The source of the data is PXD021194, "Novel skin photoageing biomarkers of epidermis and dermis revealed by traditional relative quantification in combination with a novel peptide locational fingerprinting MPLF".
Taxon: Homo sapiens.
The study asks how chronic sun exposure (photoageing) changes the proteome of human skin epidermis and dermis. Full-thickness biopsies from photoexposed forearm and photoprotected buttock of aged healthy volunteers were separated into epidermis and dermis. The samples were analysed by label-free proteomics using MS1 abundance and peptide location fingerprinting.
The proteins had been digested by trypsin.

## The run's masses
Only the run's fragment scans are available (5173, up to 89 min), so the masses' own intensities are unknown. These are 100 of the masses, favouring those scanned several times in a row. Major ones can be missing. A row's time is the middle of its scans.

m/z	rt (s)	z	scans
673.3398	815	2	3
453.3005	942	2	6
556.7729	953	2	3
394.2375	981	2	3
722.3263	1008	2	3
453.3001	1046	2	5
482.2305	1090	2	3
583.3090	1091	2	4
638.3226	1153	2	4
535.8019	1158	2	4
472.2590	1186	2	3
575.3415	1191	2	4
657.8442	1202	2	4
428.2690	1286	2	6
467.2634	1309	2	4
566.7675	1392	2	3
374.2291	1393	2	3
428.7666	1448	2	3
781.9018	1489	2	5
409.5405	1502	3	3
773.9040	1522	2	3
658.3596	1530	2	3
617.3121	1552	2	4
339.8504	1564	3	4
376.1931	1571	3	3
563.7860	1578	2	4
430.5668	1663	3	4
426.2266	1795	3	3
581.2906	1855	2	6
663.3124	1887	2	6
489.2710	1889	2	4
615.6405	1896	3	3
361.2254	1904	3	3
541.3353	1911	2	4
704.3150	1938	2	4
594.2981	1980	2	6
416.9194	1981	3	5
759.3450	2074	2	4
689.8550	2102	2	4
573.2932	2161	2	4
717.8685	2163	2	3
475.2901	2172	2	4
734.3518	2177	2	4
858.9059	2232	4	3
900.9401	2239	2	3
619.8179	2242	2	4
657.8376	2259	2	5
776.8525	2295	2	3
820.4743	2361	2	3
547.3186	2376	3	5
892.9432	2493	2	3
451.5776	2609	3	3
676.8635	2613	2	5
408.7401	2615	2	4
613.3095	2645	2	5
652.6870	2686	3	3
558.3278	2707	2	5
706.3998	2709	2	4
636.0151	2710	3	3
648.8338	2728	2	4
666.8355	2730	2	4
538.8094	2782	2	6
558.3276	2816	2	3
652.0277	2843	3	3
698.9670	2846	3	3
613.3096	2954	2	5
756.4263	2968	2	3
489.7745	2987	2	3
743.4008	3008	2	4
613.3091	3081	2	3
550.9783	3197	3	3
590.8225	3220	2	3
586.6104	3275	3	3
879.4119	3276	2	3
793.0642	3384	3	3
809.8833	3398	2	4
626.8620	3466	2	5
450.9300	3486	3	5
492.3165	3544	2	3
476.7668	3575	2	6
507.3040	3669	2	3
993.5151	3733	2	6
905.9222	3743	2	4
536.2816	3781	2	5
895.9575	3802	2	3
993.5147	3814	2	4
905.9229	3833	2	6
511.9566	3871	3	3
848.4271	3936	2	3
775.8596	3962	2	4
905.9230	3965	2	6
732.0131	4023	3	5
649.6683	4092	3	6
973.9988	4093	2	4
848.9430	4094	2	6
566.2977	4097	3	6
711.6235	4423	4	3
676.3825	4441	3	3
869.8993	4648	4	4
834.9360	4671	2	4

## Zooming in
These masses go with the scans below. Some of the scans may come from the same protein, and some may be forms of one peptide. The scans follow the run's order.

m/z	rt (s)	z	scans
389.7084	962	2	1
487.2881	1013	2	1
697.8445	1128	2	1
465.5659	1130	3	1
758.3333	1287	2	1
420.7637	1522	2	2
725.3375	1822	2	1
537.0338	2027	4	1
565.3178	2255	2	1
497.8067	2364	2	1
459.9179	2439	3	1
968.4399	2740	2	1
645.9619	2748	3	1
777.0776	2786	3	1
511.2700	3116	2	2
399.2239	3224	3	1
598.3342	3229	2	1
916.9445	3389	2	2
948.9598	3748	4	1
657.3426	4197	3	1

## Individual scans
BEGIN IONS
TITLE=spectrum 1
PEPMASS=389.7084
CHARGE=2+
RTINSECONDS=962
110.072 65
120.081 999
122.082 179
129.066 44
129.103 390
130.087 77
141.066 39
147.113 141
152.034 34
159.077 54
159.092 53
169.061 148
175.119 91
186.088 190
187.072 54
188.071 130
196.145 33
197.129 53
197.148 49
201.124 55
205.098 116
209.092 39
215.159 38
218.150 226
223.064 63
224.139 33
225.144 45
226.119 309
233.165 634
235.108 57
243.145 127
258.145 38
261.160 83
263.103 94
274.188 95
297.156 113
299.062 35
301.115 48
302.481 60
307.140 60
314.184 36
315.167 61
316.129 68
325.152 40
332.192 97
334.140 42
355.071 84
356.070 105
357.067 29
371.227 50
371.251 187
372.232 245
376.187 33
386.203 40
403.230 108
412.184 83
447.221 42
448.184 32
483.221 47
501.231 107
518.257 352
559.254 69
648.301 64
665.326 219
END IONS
Putative peptide: FIAANDK, high, 85%
From: Calcium-activated potassium channel subunit alpha-1 (KCNMA1, Q12791)
Explained peaks: immonium F = 120.081, y1-18 = 129.103, y1-17 = 130.087, y1 = 147.113, a2 = 233.165, b2 = 261.160, int. AND = 301.115, b3-18 = 314.184, y3 = 376.187, b4 = 403.230, y4 = 447.221, y5-17 = 501.231, y5 = 518.257

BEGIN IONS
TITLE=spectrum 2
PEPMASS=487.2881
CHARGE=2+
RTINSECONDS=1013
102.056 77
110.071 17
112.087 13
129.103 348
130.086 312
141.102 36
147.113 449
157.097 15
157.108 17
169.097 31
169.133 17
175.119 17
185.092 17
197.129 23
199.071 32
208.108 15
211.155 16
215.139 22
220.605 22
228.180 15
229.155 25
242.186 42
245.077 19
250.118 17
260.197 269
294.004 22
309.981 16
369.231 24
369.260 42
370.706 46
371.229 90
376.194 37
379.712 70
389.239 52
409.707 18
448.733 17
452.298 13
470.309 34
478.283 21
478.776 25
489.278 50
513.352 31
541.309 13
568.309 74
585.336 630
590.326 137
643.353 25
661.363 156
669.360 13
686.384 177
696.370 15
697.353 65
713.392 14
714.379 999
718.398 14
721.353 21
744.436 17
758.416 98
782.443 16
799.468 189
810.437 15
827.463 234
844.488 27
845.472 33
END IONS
Putative peptide: RVLTDELK, very high, 99%
From: Transforming growth factor-beta-induced protein ig-h3 (TGFBI, Q15582)
Explained peaks: immonium E = 102.056, immonium R-17 = 112.087, y1-18 = 129.103, y1-17 = 130.086, y1 = 147.113, int. LT-18 = 197.129, int. LT = 215.139, a2 = 228.180, y2-18 = 242.186, int. DE = 245.077, y2 = 260.197, b3 = 369.260, y3-18 = 371.229, y3 = 389.239, b4-18 = 452.298, b4 = 470.309, prec-18^2 = 478.283, prec-17^2 = 478.776, b5-17 = 568.309, b5 = 585.336, a6 = 686.384, b6-18 = 696.370, b6-17 = 697.353, b6 = 714.379, y6 = 718.398, a7 = 799.468, b7-17 = 810.437, b7 = 827.463

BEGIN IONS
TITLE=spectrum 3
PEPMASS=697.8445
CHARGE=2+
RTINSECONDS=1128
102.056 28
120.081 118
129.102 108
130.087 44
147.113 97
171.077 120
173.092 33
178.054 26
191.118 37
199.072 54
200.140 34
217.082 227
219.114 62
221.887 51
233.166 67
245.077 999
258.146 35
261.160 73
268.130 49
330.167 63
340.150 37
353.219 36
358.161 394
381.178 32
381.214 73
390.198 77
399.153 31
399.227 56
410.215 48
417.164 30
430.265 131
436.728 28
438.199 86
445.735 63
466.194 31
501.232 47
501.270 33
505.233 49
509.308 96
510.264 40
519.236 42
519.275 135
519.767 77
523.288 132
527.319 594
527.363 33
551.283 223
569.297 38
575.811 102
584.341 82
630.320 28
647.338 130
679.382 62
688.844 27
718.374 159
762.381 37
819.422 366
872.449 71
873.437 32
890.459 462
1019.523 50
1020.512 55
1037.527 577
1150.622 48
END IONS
Putative peptide: DEIFATAKENEK, very high, 99%
From: Myosin-11 (MYH11, P35749)
Explained peaks: immonium E = 102.056, immonium F = 120.081, y1-18 = 129.102, y1-17 = 130.087, y1 = 147.113, int. AT = 173.092, int. FA-28 = 191.118, int. AK = 200.140, a2 = 217.082, int. FA = 219.114, int. IF-28 = 233.166, b2 = 245.077, y2-18 = 258.146, int. IF = 261.160, a3 = 330.167, b3-18 = 340.150, b3 = 358.161, y3 = 390.198, y7^2 = 410.215, y8-18^2 = 436.728, y8^2 = 445.735, y4-18 = 501.232, b4 = 505.233, y9-18^2 = 510.264, y4 = 519.236, y10^2 = 575.811, y5 = 647.338, prec-18^2 = 688.844, y6 = 718.374, y7 = 819.422, y8-18 = 872.449, y8-17 = 873.437, y8 = 890.459, y9-18 = 1019.523, y9-17 = 1020.512, y9 = 1037.527, y10 = 1150.622

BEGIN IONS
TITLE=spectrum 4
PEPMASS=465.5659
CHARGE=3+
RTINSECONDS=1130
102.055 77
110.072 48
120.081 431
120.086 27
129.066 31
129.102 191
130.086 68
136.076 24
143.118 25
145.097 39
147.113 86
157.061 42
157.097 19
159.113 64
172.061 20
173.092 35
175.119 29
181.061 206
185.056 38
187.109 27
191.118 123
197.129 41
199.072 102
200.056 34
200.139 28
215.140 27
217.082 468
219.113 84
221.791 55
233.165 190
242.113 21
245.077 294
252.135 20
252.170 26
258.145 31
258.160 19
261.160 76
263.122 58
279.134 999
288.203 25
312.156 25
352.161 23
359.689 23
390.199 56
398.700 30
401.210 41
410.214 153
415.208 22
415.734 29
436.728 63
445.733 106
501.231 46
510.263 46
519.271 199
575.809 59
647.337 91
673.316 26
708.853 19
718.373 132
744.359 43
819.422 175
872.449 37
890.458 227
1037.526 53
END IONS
The same neutral mass as scan 3, in a different charge state and at about the same time. Recurring here: that scan's y5, y6, y7, y7^2, y8, y8^2, y9 and y10^2.
Putative peptide: DEIFATAKENEK, very high, 99%
From: Myosin-11 (MYH11, P35749)
Explained peaks: immonium E = 102.055, immonium F = 120.081, y1-18 = 129.102, y1-17 = 130.086, int. AT-28 = 145.097, y1 = 147.113, int. AT = 173.092, int. FA-28 = 191.118, int. AK = 200.139, a2 = 217.082, int. FA = 219.113, int. IF-28 = 233.165, b2 = 245.077, y2-18 = 258.145, int. IF = 261.160, y6^2 = 359.689, y3 = 390.199, y7-18^2 = 401.210, y7^2 = 410.214, y8-18^2 = 436.728, y8^2 = 445.733, y4-18 = 501.231, y9-18^2 = 510.263, y9^2 = 519.271, y10^2 = 575.809, y5 = 647.337, y6 = 718.373, y7 = 819.422, y8-18 = 872.449, y8 = 890.458, y9 = 1037.526

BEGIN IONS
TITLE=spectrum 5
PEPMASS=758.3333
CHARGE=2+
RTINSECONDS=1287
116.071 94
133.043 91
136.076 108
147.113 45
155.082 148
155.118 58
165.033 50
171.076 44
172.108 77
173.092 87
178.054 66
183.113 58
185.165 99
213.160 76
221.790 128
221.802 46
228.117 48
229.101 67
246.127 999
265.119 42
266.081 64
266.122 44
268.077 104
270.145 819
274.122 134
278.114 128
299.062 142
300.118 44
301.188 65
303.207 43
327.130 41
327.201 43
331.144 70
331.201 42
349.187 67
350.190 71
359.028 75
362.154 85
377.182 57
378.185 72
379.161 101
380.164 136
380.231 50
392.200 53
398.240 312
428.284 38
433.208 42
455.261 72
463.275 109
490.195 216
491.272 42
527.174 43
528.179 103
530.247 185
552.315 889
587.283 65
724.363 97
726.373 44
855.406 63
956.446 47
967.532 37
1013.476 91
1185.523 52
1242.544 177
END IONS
Putative peptide: C[+57.0215]IGGDGTMGDPGPPGK, very high, 99%
From: Collagen alpha-6(VI) chain (COL6A6, A6NMZ7)
Explained peaks: a1 = 133.043, y1 = 147.113, int. PG = 155.082, a2 = 246.127, b2 = 274.122, y3 = 301.188, int. GDPG = 327.130, b3 = 331.144, int. PGPP = 349.187, y4-18 = 380.231, y4 = 398.240, y5 = 455.261, y6 = 552.315, y8 = 724.363, y9 = 855.406, y10 = 956.446, y11 = 1013.476, y13 = 1185.523, y14 = 1242.544

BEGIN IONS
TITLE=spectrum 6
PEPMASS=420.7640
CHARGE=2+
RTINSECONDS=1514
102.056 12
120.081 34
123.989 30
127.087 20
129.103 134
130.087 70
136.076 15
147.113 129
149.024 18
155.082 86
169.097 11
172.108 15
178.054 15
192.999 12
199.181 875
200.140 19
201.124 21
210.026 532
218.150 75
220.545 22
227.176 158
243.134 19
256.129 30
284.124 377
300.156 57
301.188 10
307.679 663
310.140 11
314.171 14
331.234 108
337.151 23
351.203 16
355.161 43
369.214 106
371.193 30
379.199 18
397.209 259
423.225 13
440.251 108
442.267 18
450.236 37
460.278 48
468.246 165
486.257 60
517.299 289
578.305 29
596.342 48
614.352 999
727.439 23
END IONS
Putative peptide: LLPGELAK, very high, 99%
From: Histone H2B type 1-D (H2BC5, P58876) (or a close relative)
Explained peaks: immonium E = 102.056, int. PG-28 = 127.087, y1-18 = 129.103, y1-17 = 130.087, y1 = 147.113, int. PG = 155.082, a2 = 199.181, y2-18 = 200.140, y2-17 = 201.124, y2 = 218.150, b2 = 227.176, int. EL = 243.134, int. PGE = 284.124, int. GEL = 300.156, y6^2 = 307.679, int. ELA = 314.171, y3 = 331.234, int. GELA = 371.193, int. LPGE = 397.209, y4-18 = 442.267, y4 = 460.278, int. PGELA = 468.246, y5 = 517.299, y6-18 = 596.342, y6 = 614.352, y7 = 727.439

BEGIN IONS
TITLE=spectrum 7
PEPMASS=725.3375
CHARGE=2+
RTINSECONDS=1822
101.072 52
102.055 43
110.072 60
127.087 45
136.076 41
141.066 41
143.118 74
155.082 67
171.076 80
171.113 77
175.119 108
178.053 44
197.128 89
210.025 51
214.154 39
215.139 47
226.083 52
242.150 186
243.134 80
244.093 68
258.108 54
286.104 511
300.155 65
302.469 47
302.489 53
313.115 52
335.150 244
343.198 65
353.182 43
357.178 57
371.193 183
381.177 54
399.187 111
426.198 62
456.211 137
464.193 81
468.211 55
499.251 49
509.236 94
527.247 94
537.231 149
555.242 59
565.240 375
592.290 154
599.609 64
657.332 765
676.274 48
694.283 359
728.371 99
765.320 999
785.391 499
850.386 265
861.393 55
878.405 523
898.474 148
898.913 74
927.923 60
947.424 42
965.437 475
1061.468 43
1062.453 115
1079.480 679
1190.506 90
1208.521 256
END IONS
Putative peptide: AGLENSLAETEC[+57.0215]R, very high, 99%
From: Keratin, type I cytoskeletal 15 (KRT15, P19012) (or a close relative)
Explained peaks: a2 = 101.072, immonium E = 102.055, int. GL-28 = 143.118, int. GL = 171.113, y1 = 175.119, a3 = 214.154, int. LE-28 = 215.139, int. EN-18 = 226.083, b3 = 242.150, int. LE = 243.134, int. EN = 244.093, int. GLE = 300.155, y2 = 335.150, a4 = 343.198, b4-18 = 353.182, int. LEN = 357.178, b4 = 371.193, y3 = 464.193, b5-17 = 468.211, b6-17 = 555.242, y4 = 565.240, y5-18 = 676.274, y5 = 694.283, y6 = 765.320, y7 = 878.405, y8-18 = 947.424, y8 = 965.437, y9-18 = 1061.468, y9-17 = 1062.453, y9 = 1079.480, y10-18 = 1190.506, y10 = 1208.521

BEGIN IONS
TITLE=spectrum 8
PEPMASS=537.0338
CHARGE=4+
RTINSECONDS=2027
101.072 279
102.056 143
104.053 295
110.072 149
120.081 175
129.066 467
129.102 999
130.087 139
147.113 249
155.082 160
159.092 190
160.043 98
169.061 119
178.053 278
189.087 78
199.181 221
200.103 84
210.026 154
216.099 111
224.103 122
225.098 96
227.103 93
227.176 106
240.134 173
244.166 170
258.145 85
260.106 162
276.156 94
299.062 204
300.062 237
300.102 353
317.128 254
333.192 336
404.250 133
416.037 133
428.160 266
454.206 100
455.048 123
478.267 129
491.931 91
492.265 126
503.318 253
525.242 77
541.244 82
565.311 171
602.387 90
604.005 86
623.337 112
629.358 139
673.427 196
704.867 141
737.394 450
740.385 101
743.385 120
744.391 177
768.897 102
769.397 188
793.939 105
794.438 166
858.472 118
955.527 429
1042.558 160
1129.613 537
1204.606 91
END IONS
Putative peptide: EGMQLISEKPETEAVVKEK, very high, 99%
From: Spectrin beta chain, non-erythrocytic 1 (SPTBN1, Q01082)
Explained peaks: immonium Q = 101.072, a1 = 102.056, immonium M = 104.053, y1-18 = 129.102, y1-17 = 130.087, y1 = 147.113, b2-18 = 169.061, y2-18 = 258.145, y2 = 276.156, b3-18 = 300.102, int. GMQ = 317.128, y3 = 404.250, b4-18 = 428.160, y13^3 = 491.931, y13^3 iso1 = 492.265, y4 = 503.318, b5-18 = 541.244, y10^2 = 565.311, y5 = 602.387, y11^2 = 629.358, y6 = 673.427, y13^2 = 737.394, y14^2 = 793.939, y14^2 iso1 = 794.438, y10 = 1129.613

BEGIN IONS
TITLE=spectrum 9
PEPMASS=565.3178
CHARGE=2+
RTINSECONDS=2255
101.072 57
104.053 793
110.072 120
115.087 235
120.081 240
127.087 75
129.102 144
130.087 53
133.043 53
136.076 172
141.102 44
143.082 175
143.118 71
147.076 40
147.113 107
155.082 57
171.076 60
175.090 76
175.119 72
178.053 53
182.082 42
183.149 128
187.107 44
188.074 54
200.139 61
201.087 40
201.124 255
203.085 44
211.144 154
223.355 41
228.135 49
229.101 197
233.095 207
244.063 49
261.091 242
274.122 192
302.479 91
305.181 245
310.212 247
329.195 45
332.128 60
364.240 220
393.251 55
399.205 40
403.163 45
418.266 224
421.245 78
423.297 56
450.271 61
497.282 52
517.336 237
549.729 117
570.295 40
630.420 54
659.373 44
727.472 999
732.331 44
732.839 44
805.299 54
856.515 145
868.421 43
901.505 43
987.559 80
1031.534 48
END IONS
Putative peptide: AAMEPIVISAK, very high, 99%
From: Talin-1 (TLN1, Q9Y490)
Explained peaks: immonium M = 104.053, a2 = 115.087, y1-18 = 129.102, y1-17 = 130.087, b2 = 143.082, y1 = 147.113, int. AM-28 = 175.090, int. PI-28 = 183.149, y2-18 = 200.139, y2-17 = 201.124, int. AM = 203.085, int. PI = 211.144, int. ME-28 = 233.095, int. ME = 261.091, b3 = 274.122, y3 = 305.181, int. PIV = 310.212, int. AME = 332.128, y7^2 = 364.240, b4 = 403.163, y4 = 418.266, int. PIVI = 423.297, y5 = 517.336, y6 = 630.420, y7 = 727.472, y8 = 856.515, y9 = 987.559

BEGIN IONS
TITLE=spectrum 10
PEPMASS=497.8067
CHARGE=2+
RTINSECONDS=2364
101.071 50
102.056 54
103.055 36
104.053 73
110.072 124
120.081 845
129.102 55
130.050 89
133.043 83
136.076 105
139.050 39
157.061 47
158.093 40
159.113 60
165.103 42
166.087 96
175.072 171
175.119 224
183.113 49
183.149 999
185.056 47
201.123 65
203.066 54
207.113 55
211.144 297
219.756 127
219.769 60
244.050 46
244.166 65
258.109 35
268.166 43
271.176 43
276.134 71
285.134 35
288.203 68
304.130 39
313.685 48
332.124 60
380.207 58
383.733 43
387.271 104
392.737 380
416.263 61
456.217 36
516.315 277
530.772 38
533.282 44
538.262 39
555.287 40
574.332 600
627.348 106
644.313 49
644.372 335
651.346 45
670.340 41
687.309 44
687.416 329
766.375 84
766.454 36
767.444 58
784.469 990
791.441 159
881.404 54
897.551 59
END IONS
Putative peptide: PLPLGTGALR, very high, 99%
From: von Willebrand factor A domain-containing protein 1 (VWA1, Q6PCB0)
Explained peaks: y1-17 = 158.093, y1 = 175.119, a2 = 183.149, b2 = 211.144, int. PLG = 268.166, y2-17 = 271.176, y2 = 288.203, y8-18^2 = 383.733, y8^2 = 392.737, y4 = 416.263, y6 = 574.332, y7 = 687.416, y8-18 = 766.454, y8-17 = 767.444, y8 = 784.469, y9 = 897.551

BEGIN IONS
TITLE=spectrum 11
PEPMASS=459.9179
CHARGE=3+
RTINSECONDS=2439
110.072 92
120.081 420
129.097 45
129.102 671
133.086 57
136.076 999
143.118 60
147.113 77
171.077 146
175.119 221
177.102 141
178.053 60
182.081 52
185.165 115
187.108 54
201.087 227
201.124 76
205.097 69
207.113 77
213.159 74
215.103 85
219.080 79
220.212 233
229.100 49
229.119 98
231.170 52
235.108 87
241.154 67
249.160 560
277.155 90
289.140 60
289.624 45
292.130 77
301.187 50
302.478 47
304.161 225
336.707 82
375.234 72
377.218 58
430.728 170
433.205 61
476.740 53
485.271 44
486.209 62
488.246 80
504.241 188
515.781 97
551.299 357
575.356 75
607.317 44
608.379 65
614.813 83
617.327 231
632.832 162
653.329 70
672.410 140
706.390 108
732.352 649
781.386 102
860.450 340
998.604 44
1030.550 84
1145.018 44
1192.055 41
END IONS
Putative peptide: LYAGLKDLAEER, very high, 99%
From: Spectrin beta chain, non-erythrocytic 1 (SPTBN1, Q01082)
Explained peaks: immonium Y = 136.076, y1 = 175.119, int. AE = 201.087, int. DL-28 = 201.124, int. YA-28 = 207.113, int. DL = 229.119, int. YA = 235.108, a2 = 249.160, b2 = 277.155, int. YAG = 292.130, y2 = 304.161, y7^2 = 430.728, y3 = 433.205, y4 = 504.241, y9^2 = 515.781, y10^2 = 551.299, y5 = 617.327, y11^2 = 632.832, y6 = 732.352, y7 = 860.450, y9 = 1030.550

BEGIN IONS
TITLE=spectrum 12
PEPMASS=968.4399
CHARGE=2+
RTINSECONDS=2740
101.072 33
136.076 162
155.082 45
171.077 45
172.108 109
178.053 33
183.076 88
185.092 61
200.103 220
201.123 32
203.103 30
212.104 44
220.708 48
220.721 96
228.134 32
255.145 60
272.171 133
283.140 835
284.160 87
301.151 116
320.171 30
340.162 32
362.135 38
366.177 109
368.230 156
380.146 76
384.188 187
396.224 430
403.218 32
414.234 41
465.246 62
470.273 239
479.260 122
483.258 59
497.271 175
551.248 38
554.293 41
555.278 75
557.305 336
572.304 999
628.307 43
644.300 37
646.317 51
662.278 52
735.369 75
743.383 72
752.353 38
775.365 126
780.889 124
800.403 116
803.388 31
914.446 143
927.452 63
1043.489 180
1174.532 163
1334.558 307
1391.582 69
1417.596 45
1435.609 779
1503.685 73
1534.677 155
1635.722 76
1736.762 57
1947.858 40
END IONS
Putative peptide: AQTTVTC[+57.0215]MENGWSPTPR, very high, 99%
From: Complement factor H (CFH, P08603)
Explained peaks: immonium Q = 101.072, a2 = 172.108, b2-17 = 183.076, int. SP = 185.092, b2 = 200.103, int. TV = 201.123, int. TT = 203.103, y2-17 = 255.145, y2 = 272.171, b3-18 = 283.140, b3 = 301.151, b4-18 = 384.188, int. TTVT = 403.218, y4 = 470.273, b5-18 = 483.258, y5 = 557.305, y6 = 743.383, y7 = 800.403, y8 = 914.446, y9 = 1043.489, y10 = 1174.532, y11 = 1334.558, y12-18 = 1417.596, y12 = 1435.609, y13 = 1534.677, y14 = 1635.722, y15 = 1736.762

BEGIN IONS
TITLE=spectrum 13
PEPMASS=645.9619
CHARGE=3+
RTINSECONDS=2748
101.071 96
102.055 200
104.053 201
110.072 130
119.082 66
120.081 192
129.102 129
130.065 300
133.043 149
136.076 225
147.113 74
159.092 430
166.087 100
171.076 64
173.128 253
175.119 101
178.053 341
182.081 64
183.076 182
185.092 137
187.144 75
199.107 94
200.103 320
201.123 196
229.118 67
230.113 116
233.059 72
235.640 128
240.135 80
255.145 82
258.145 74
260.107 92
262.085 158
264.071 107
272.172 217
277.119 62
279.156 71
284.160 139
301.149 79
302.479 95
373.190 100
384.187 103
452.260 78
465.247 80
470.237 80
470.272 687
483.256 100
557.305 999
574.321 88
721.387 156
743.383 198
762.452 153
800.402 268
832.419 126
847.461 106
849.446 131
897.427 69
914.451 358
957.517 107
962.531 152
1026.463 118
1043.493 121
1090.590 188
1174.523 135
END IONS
The same neutral mass as scan 12, in a different charge state and at about the same time. Recurring here: scan 12's y2, y4, y5, y6, y7, y8, y9 and y10.
Putative peptide: AQTTVTC[+57.0215]MENGWSPTPR, very high, 99%
From: Complement factor H (CFH, P08603)
Explained peaks: immonium Q = 101.071, immonium E = 102.055, immonium M = 104.053, immonium C(cam) = 133.043, immonium W = 159.092, int. TV-28 = 173.128, y1 = 175.119, b2-17 = 183.076, int. SP = 185.092, int. PT = 199.107, b2 = 200.103, int. TV = 201.123, int. QT = 230.113, y4^2 = 235.640, y2-17 = 255.145, int. TC[+57.0215] = 262.085, y2 = 272.172, y5^2 = 279.156, b3 = 301.149, b4-18 = 384.187, y4-18 = 452.260, y4 = 470.272, b5-18 = 483.256, y5 = 557.305, y6 = 743.383, y7 = 800.402, y8-17 = 897.427, y8 = 914.451, y9-17 = 1026.463, y9 = 1043.493, y10 = 1174.523

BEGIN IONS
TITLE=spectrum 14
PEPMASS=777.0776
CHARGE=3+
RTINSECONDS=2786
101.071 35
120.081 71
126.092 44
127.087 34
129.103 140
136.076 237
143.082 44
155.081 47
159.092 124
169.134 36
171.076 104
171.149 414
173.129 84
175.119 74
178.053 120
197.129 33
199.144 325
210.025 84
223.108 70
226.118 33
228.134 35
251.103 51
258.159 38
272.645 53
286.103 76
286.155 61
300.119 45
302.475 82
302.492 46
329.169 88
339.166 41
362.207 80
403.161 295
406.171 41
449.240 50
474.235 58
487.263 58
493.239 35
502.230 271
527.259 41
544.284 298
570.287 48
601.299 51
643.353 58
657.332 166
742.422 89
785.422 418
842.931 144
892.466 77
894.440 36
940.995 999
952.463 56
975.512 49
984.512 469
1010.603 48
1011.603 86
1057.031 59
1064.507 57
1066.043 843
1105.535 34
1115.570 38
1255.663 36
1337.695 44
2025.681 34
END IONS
Putative peptide: VVYSPVDGTRPSESIVVPGNTR, very high, 99%
From: Collagen alpha-1(XII) chain (COL12A1, Q99715)
Explained peaks: int. PG-28 = 127.087, immonium Y = 136.076, int. PG = 155.081, int. PV-28 = 169.134, a2 = 171.149, y1 = 175.119, int. PV = 197.129, b2 = 199.144, int. YS-28 = 223.108, int. YS = 251.103, y2-18 = 258.159, y5^2 = 272.645, b3 = 362.207, b4 = 449.240, y5-17 = 527.259, y5 = 544.284, y6 = 643.353, y7 = 742.422, y15^2 = 785.422, y16^2 = 842.931, y17^2 = 892.466, y18^2 = 940.995, y19-18^2 = 975.512, y19^2 = 984.512, y20-18^2 = 1057.031, y20^2 = 1066.043, y21^2 = 1115.570, y12 = 1255.663

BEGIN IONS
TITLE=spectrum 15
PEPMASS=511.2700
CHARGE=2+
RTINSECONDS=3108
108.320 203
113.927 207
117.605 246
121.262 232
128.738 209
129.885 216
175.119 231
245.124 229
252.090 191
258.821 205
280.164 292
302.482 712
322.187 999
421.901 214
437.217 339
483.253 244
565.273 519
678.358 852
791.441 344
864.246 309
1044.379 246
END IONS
Putative peptide: ETLLQDFR, very high, 99%
From: Protein AMBP (AMBP, P02760)
Explained peaks: y1 = 175.119, y2 = 322.187, y3 = 437.217, y4 = 565.273, y5 = 678.358, y6 = 791.441

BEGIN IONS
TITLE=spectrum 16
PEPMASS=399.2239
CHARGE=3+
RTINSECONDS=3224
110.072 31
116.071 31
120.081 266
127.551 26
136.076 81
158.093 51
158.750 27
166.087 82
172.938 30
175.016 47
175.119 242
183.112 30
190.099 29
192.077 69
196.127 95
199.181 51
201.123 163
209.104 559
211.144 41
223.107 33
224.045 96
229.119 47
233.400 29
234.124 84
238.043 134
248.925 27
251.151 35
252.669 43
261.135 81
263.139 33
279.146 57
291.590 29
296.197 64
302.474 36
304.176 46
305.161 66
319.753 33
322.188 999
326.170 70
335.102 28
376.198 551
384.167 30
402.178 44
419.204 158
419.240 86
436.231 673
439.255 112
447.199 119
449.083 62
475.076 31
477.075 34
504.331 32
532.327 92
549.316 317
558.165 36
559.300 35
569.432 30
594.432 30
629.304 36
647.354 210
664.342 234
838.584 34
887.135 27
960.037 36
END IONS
Putative peptide: AHLPLDINFR, very high, 99%
From: Laminin subunit alpha-4 (LAMA4, Q16363)
Explained peaks: immonium H = 110.072, immonium F = 120.081, y1-17 = 158.093, y1 = 175.119, int. LD-28 = 201.123, b2 = 209.104, int. LP = 211.144, int. LD = 229.119, int. HL = 251.151, b3-18 = 304.176, y2-17 = 305.161, b3 = 322.188, int. PLD = 326.170, y3-17 = 419.204, b4 = 419.240, y3 = 436.231, int. LPLD = 439.255, a5 = 504.331, b5 = 532.327, y4 = 549.316, b6 = 647.354, y5 = 664.342

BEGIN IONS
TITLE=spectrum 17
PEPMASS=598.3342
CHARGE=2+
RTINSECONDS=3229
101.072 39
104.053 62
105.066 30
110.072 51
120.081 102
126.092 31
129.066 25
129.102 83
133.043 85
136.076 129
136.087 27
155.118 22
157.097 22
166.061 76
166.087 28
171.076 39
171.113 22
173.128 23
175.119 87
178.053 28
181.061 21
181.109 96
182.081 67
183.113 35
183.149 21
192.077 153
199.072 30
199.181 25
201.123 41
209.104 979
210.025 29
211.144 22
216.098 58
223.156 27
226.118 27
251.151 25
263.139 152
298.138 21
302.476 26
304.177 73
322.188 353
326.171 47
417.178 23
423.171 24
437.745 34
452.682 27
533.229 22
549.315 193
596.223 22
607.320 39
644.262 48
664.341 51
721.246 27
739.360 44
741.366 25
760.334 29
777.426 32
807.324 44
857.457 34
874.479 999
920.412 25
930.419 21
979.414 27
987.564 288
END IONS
Same neutral mass as scan 16, at another charge and at about the same time. The peaks in common include scan 16's b2, b3, y1, y4 and y5.
Putative peptide: AHLPLDINFR, very high, 99%
From: Laminin subunit alpha-4 (LAMA4, Q16363)
Explained peaks: immonium H = 110.072, immonium F = 120.081, y1 = 175.119, a2 = 181.109, int. LP-28 = 183.149, b2 = 209.104, int. LP = 211.144, int. HL-28 = 223.156, int. HL = 251.151, b3-18 = 304.177, b3 = 322.188, int. PLD = 326.171, b8^2 = 437.745, y4 = 549.315, y5 = 664.341, y6 = 777.426, b8-17 = 857.457, b8 = 874.479, y8 = 987.564

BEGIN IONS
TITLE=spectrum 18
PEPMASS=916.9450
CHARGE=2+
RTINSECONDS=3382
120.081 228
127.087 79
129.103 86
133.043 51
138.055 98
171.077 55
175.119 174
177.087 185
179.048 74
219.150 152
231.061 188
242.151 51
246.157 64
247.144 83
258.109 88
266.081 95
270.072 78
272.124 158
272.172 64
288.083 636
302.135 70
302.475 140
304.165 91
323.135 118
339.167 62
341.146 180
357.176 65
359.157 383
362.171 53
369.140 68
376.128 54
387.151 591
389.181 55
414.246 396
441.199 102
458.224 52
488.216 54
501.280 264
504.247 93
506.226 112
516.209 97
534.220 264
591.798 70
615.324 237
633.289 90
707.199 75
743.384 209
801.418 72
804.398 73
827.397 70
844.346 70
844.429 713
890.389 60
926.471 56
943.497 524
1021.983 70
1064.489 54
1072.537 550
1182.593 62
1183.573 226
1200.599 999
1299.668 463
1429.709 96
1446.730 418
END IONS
Putative peptide: DDGVFVQEVTQNSPAAR, very high, 99%
From: Neuroblast differentiation-associated protein AHNAK (AHNAK, Q09666)
Explained peaks: immonium F = 120.081, y1 = 175.119, int. VF-28 = 219.150, b2 = 231.061, y2 = 246.157, int. VF = 247.144, int. QE = 258.109, b3-18 = 270.072, int. DGV = 272.124, b3 = 288.083, int. GVF = 304.165, int. VQE-18 = 339.167, int. VQE = 357.176, a4 = 359.157, b4-18 = 369.140, b4 = 387.151, y4 = 414.246, int. QEVT = 458.224, y5 = 501.280, int. FVQE = 504.247, a5 = 506.226, b5-18 = 516.209, b5 = 534.220, y11-18^2 = 591.798, y6 = 615.324, b6 = 633.289, y7 = 743.384, y8-17 = 827.397, y8 = 844.429, b8 = 890.389, y9-17 = 926.471, y9 = 943.497, y10 = 1072.537, y11-18 = 1182.593, y11-17 = 1183.573, y11 = 1200.599, y12 = 1299.668, y13-17 = 1429.709, y13 = 1446.730

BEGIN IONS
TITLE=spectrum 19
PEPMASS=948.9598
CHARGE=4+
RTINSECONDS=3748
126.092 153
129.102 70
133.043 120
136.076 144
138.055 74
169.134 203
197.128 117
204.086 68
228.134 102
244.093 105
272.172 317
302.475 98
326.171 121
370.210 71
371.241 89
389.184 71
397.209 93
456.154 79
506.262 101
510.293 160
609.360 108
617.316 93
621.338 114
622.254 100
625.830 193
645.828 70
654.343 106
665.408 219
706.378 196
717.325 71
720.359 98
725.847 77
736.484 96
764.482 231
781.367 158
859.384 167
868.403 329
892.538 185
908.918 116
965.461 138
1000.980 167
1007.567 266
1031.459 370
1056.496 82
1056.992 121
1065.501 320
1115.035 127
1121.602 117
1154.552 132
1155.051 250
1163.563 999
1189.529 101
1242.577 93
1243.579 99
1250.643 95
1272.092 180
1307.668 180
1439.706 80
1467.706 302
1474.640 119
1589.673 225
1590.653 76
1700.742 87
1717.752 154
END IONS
Putative peptide: APLRVQVQDNEGC[+57.0215]PVEALVKDNGNGTYSC[+57.0215]SYVPR, very high, 99%
From: Filamin-A (FLNA, P21333)
Explained peaks: immonium C(cam) = 133.043, immonium Y = 136.076, int. PV-28 = 169.134, int. PV = 197.128, int. VQ = 228.134, int. QD = 244.093, y2 = 272.172, int. PVE = 326.171, y3 = 371.241, int. PVEA = 397.209, int. PVEAL = 510.293, int. PVEALV = 609.360, b11-17^2 = 617.316, y5 = 621.338, b11^2 = 625.830, b12-17^2 = 645.828, b12^2 = 654.343, b6 = 665.408, b13-17^2 = 725.847, a7 = 736.484, b7 = 764.482, y6 = 781.367, y15^2 = 859.384, y7 = 868.403, b8 = 892.538, y16^2 = 908.918, y17^2 = 965.461, y18^2 = 1000.980, b9 = 1007.567, y8 = 1031.459, y19-18^2 = 1056.496, y19-17^2 = 1056.992, y19^2 = 1065.501, y20^2 = 1115.035, b10 = 1121.602, y21-18^2 = 1154.552, y21-17^2 = 1155.051, y21^2 = 1163.563, y10 = 1189.529, y22^2 = 1243.579, b11 = 1250.643, y23^2 = 1272.092, b12 = 1307.668, a13 = 1439.706, b13 = 1467.706, y13 = 1474.640, y14 = 1589.673, y15-17 = 1700.742, y15 = 1717.752

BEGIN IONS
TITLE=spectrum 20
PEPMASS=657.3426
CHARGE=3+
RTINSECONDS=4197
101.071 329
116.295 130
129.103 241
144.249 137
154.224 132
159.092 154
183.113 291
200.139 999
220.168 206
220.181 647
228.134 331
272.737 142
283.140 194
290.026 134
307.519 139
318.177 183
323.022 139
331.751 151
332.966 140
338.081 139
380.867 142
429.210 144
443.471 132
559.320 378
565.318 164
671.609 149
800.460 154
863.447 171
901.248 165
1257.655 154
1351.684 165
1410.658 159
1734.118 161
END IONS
Putative peptide: NLGNWKEEAQQLLQNGK, high, 90%
From: Laminin subunit gamma-2 (LAMC2, Q13753)
Explained peaks: immonium Q = 101.071, y1-18 = 129.103, immonium W = 159.092, a2 = 200.139, b2 = 228.134, y3 = 318.177, y4-17 = 429.210, y5 = 559.320, y7 = 800.460

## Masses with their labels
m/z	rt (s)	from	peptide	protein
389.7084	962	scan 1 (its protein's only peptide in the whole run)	FIAANDK	KCNMA1 (rests on one peptide)
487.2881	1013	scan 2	RVLTDELK	TGFBI
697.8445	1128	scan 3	DEIFATAKENEK	MYH11
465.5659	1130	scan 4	DEIFATAKENEK	MYH11
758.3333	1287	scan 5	C[+57.0215]IGGDGTMGDPGPPGK	COL6A6
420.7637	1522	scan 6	LLPGELAK	H2BC5 (or a close relative)
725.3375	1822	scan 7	AGLENSLAETEC[+57.0215]R	KRT15 (or a close relative)
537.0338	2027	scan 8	EGMQLISEKPETEAVVKEK	SPTBN1
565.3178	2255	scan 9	AAMEPIVISAK	TLN1
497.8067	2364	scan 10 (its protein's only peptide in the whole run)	PLPLGTGALR	VWA1 (rests on one peptide)
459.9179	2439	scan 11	LYAGLKDLAEER	SPTBN1
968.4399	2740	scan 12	AQTTVTC[+57.0215]MENGWSPTPR	CFH
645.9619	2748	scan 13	AQTTVTC[+57.0215]MENGWSPTPR	CFH
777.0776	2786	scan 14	VVYSPVDGTRPSESIVVPGNTR	COL12A1
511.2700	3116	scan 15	ETLLQDFR	AMBP
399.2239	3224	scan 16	AHLPLDINFR	LAMA4
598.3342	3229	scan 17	AHLPLDINFR	LAMA4
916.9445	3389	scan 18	DDGVFVQEVTQNSPAAR	AHNAK
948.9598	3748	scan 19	APLRVQVQDNEGC[+57.0215]PVEALVKDNGNGTYSC[+57.0215]SYVPR	FLNA
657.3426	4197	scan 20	NLGNWKEEAQQLLQNGK	LAMC2

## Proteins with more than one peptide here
- Scans 8 and 11: 2 peptides of Spectrin beta chain, non-erythrocytic 1 (SPTBN1, Q01082). These scans cover residues 1336-1354 and 1679-1690 of its 2364 residues.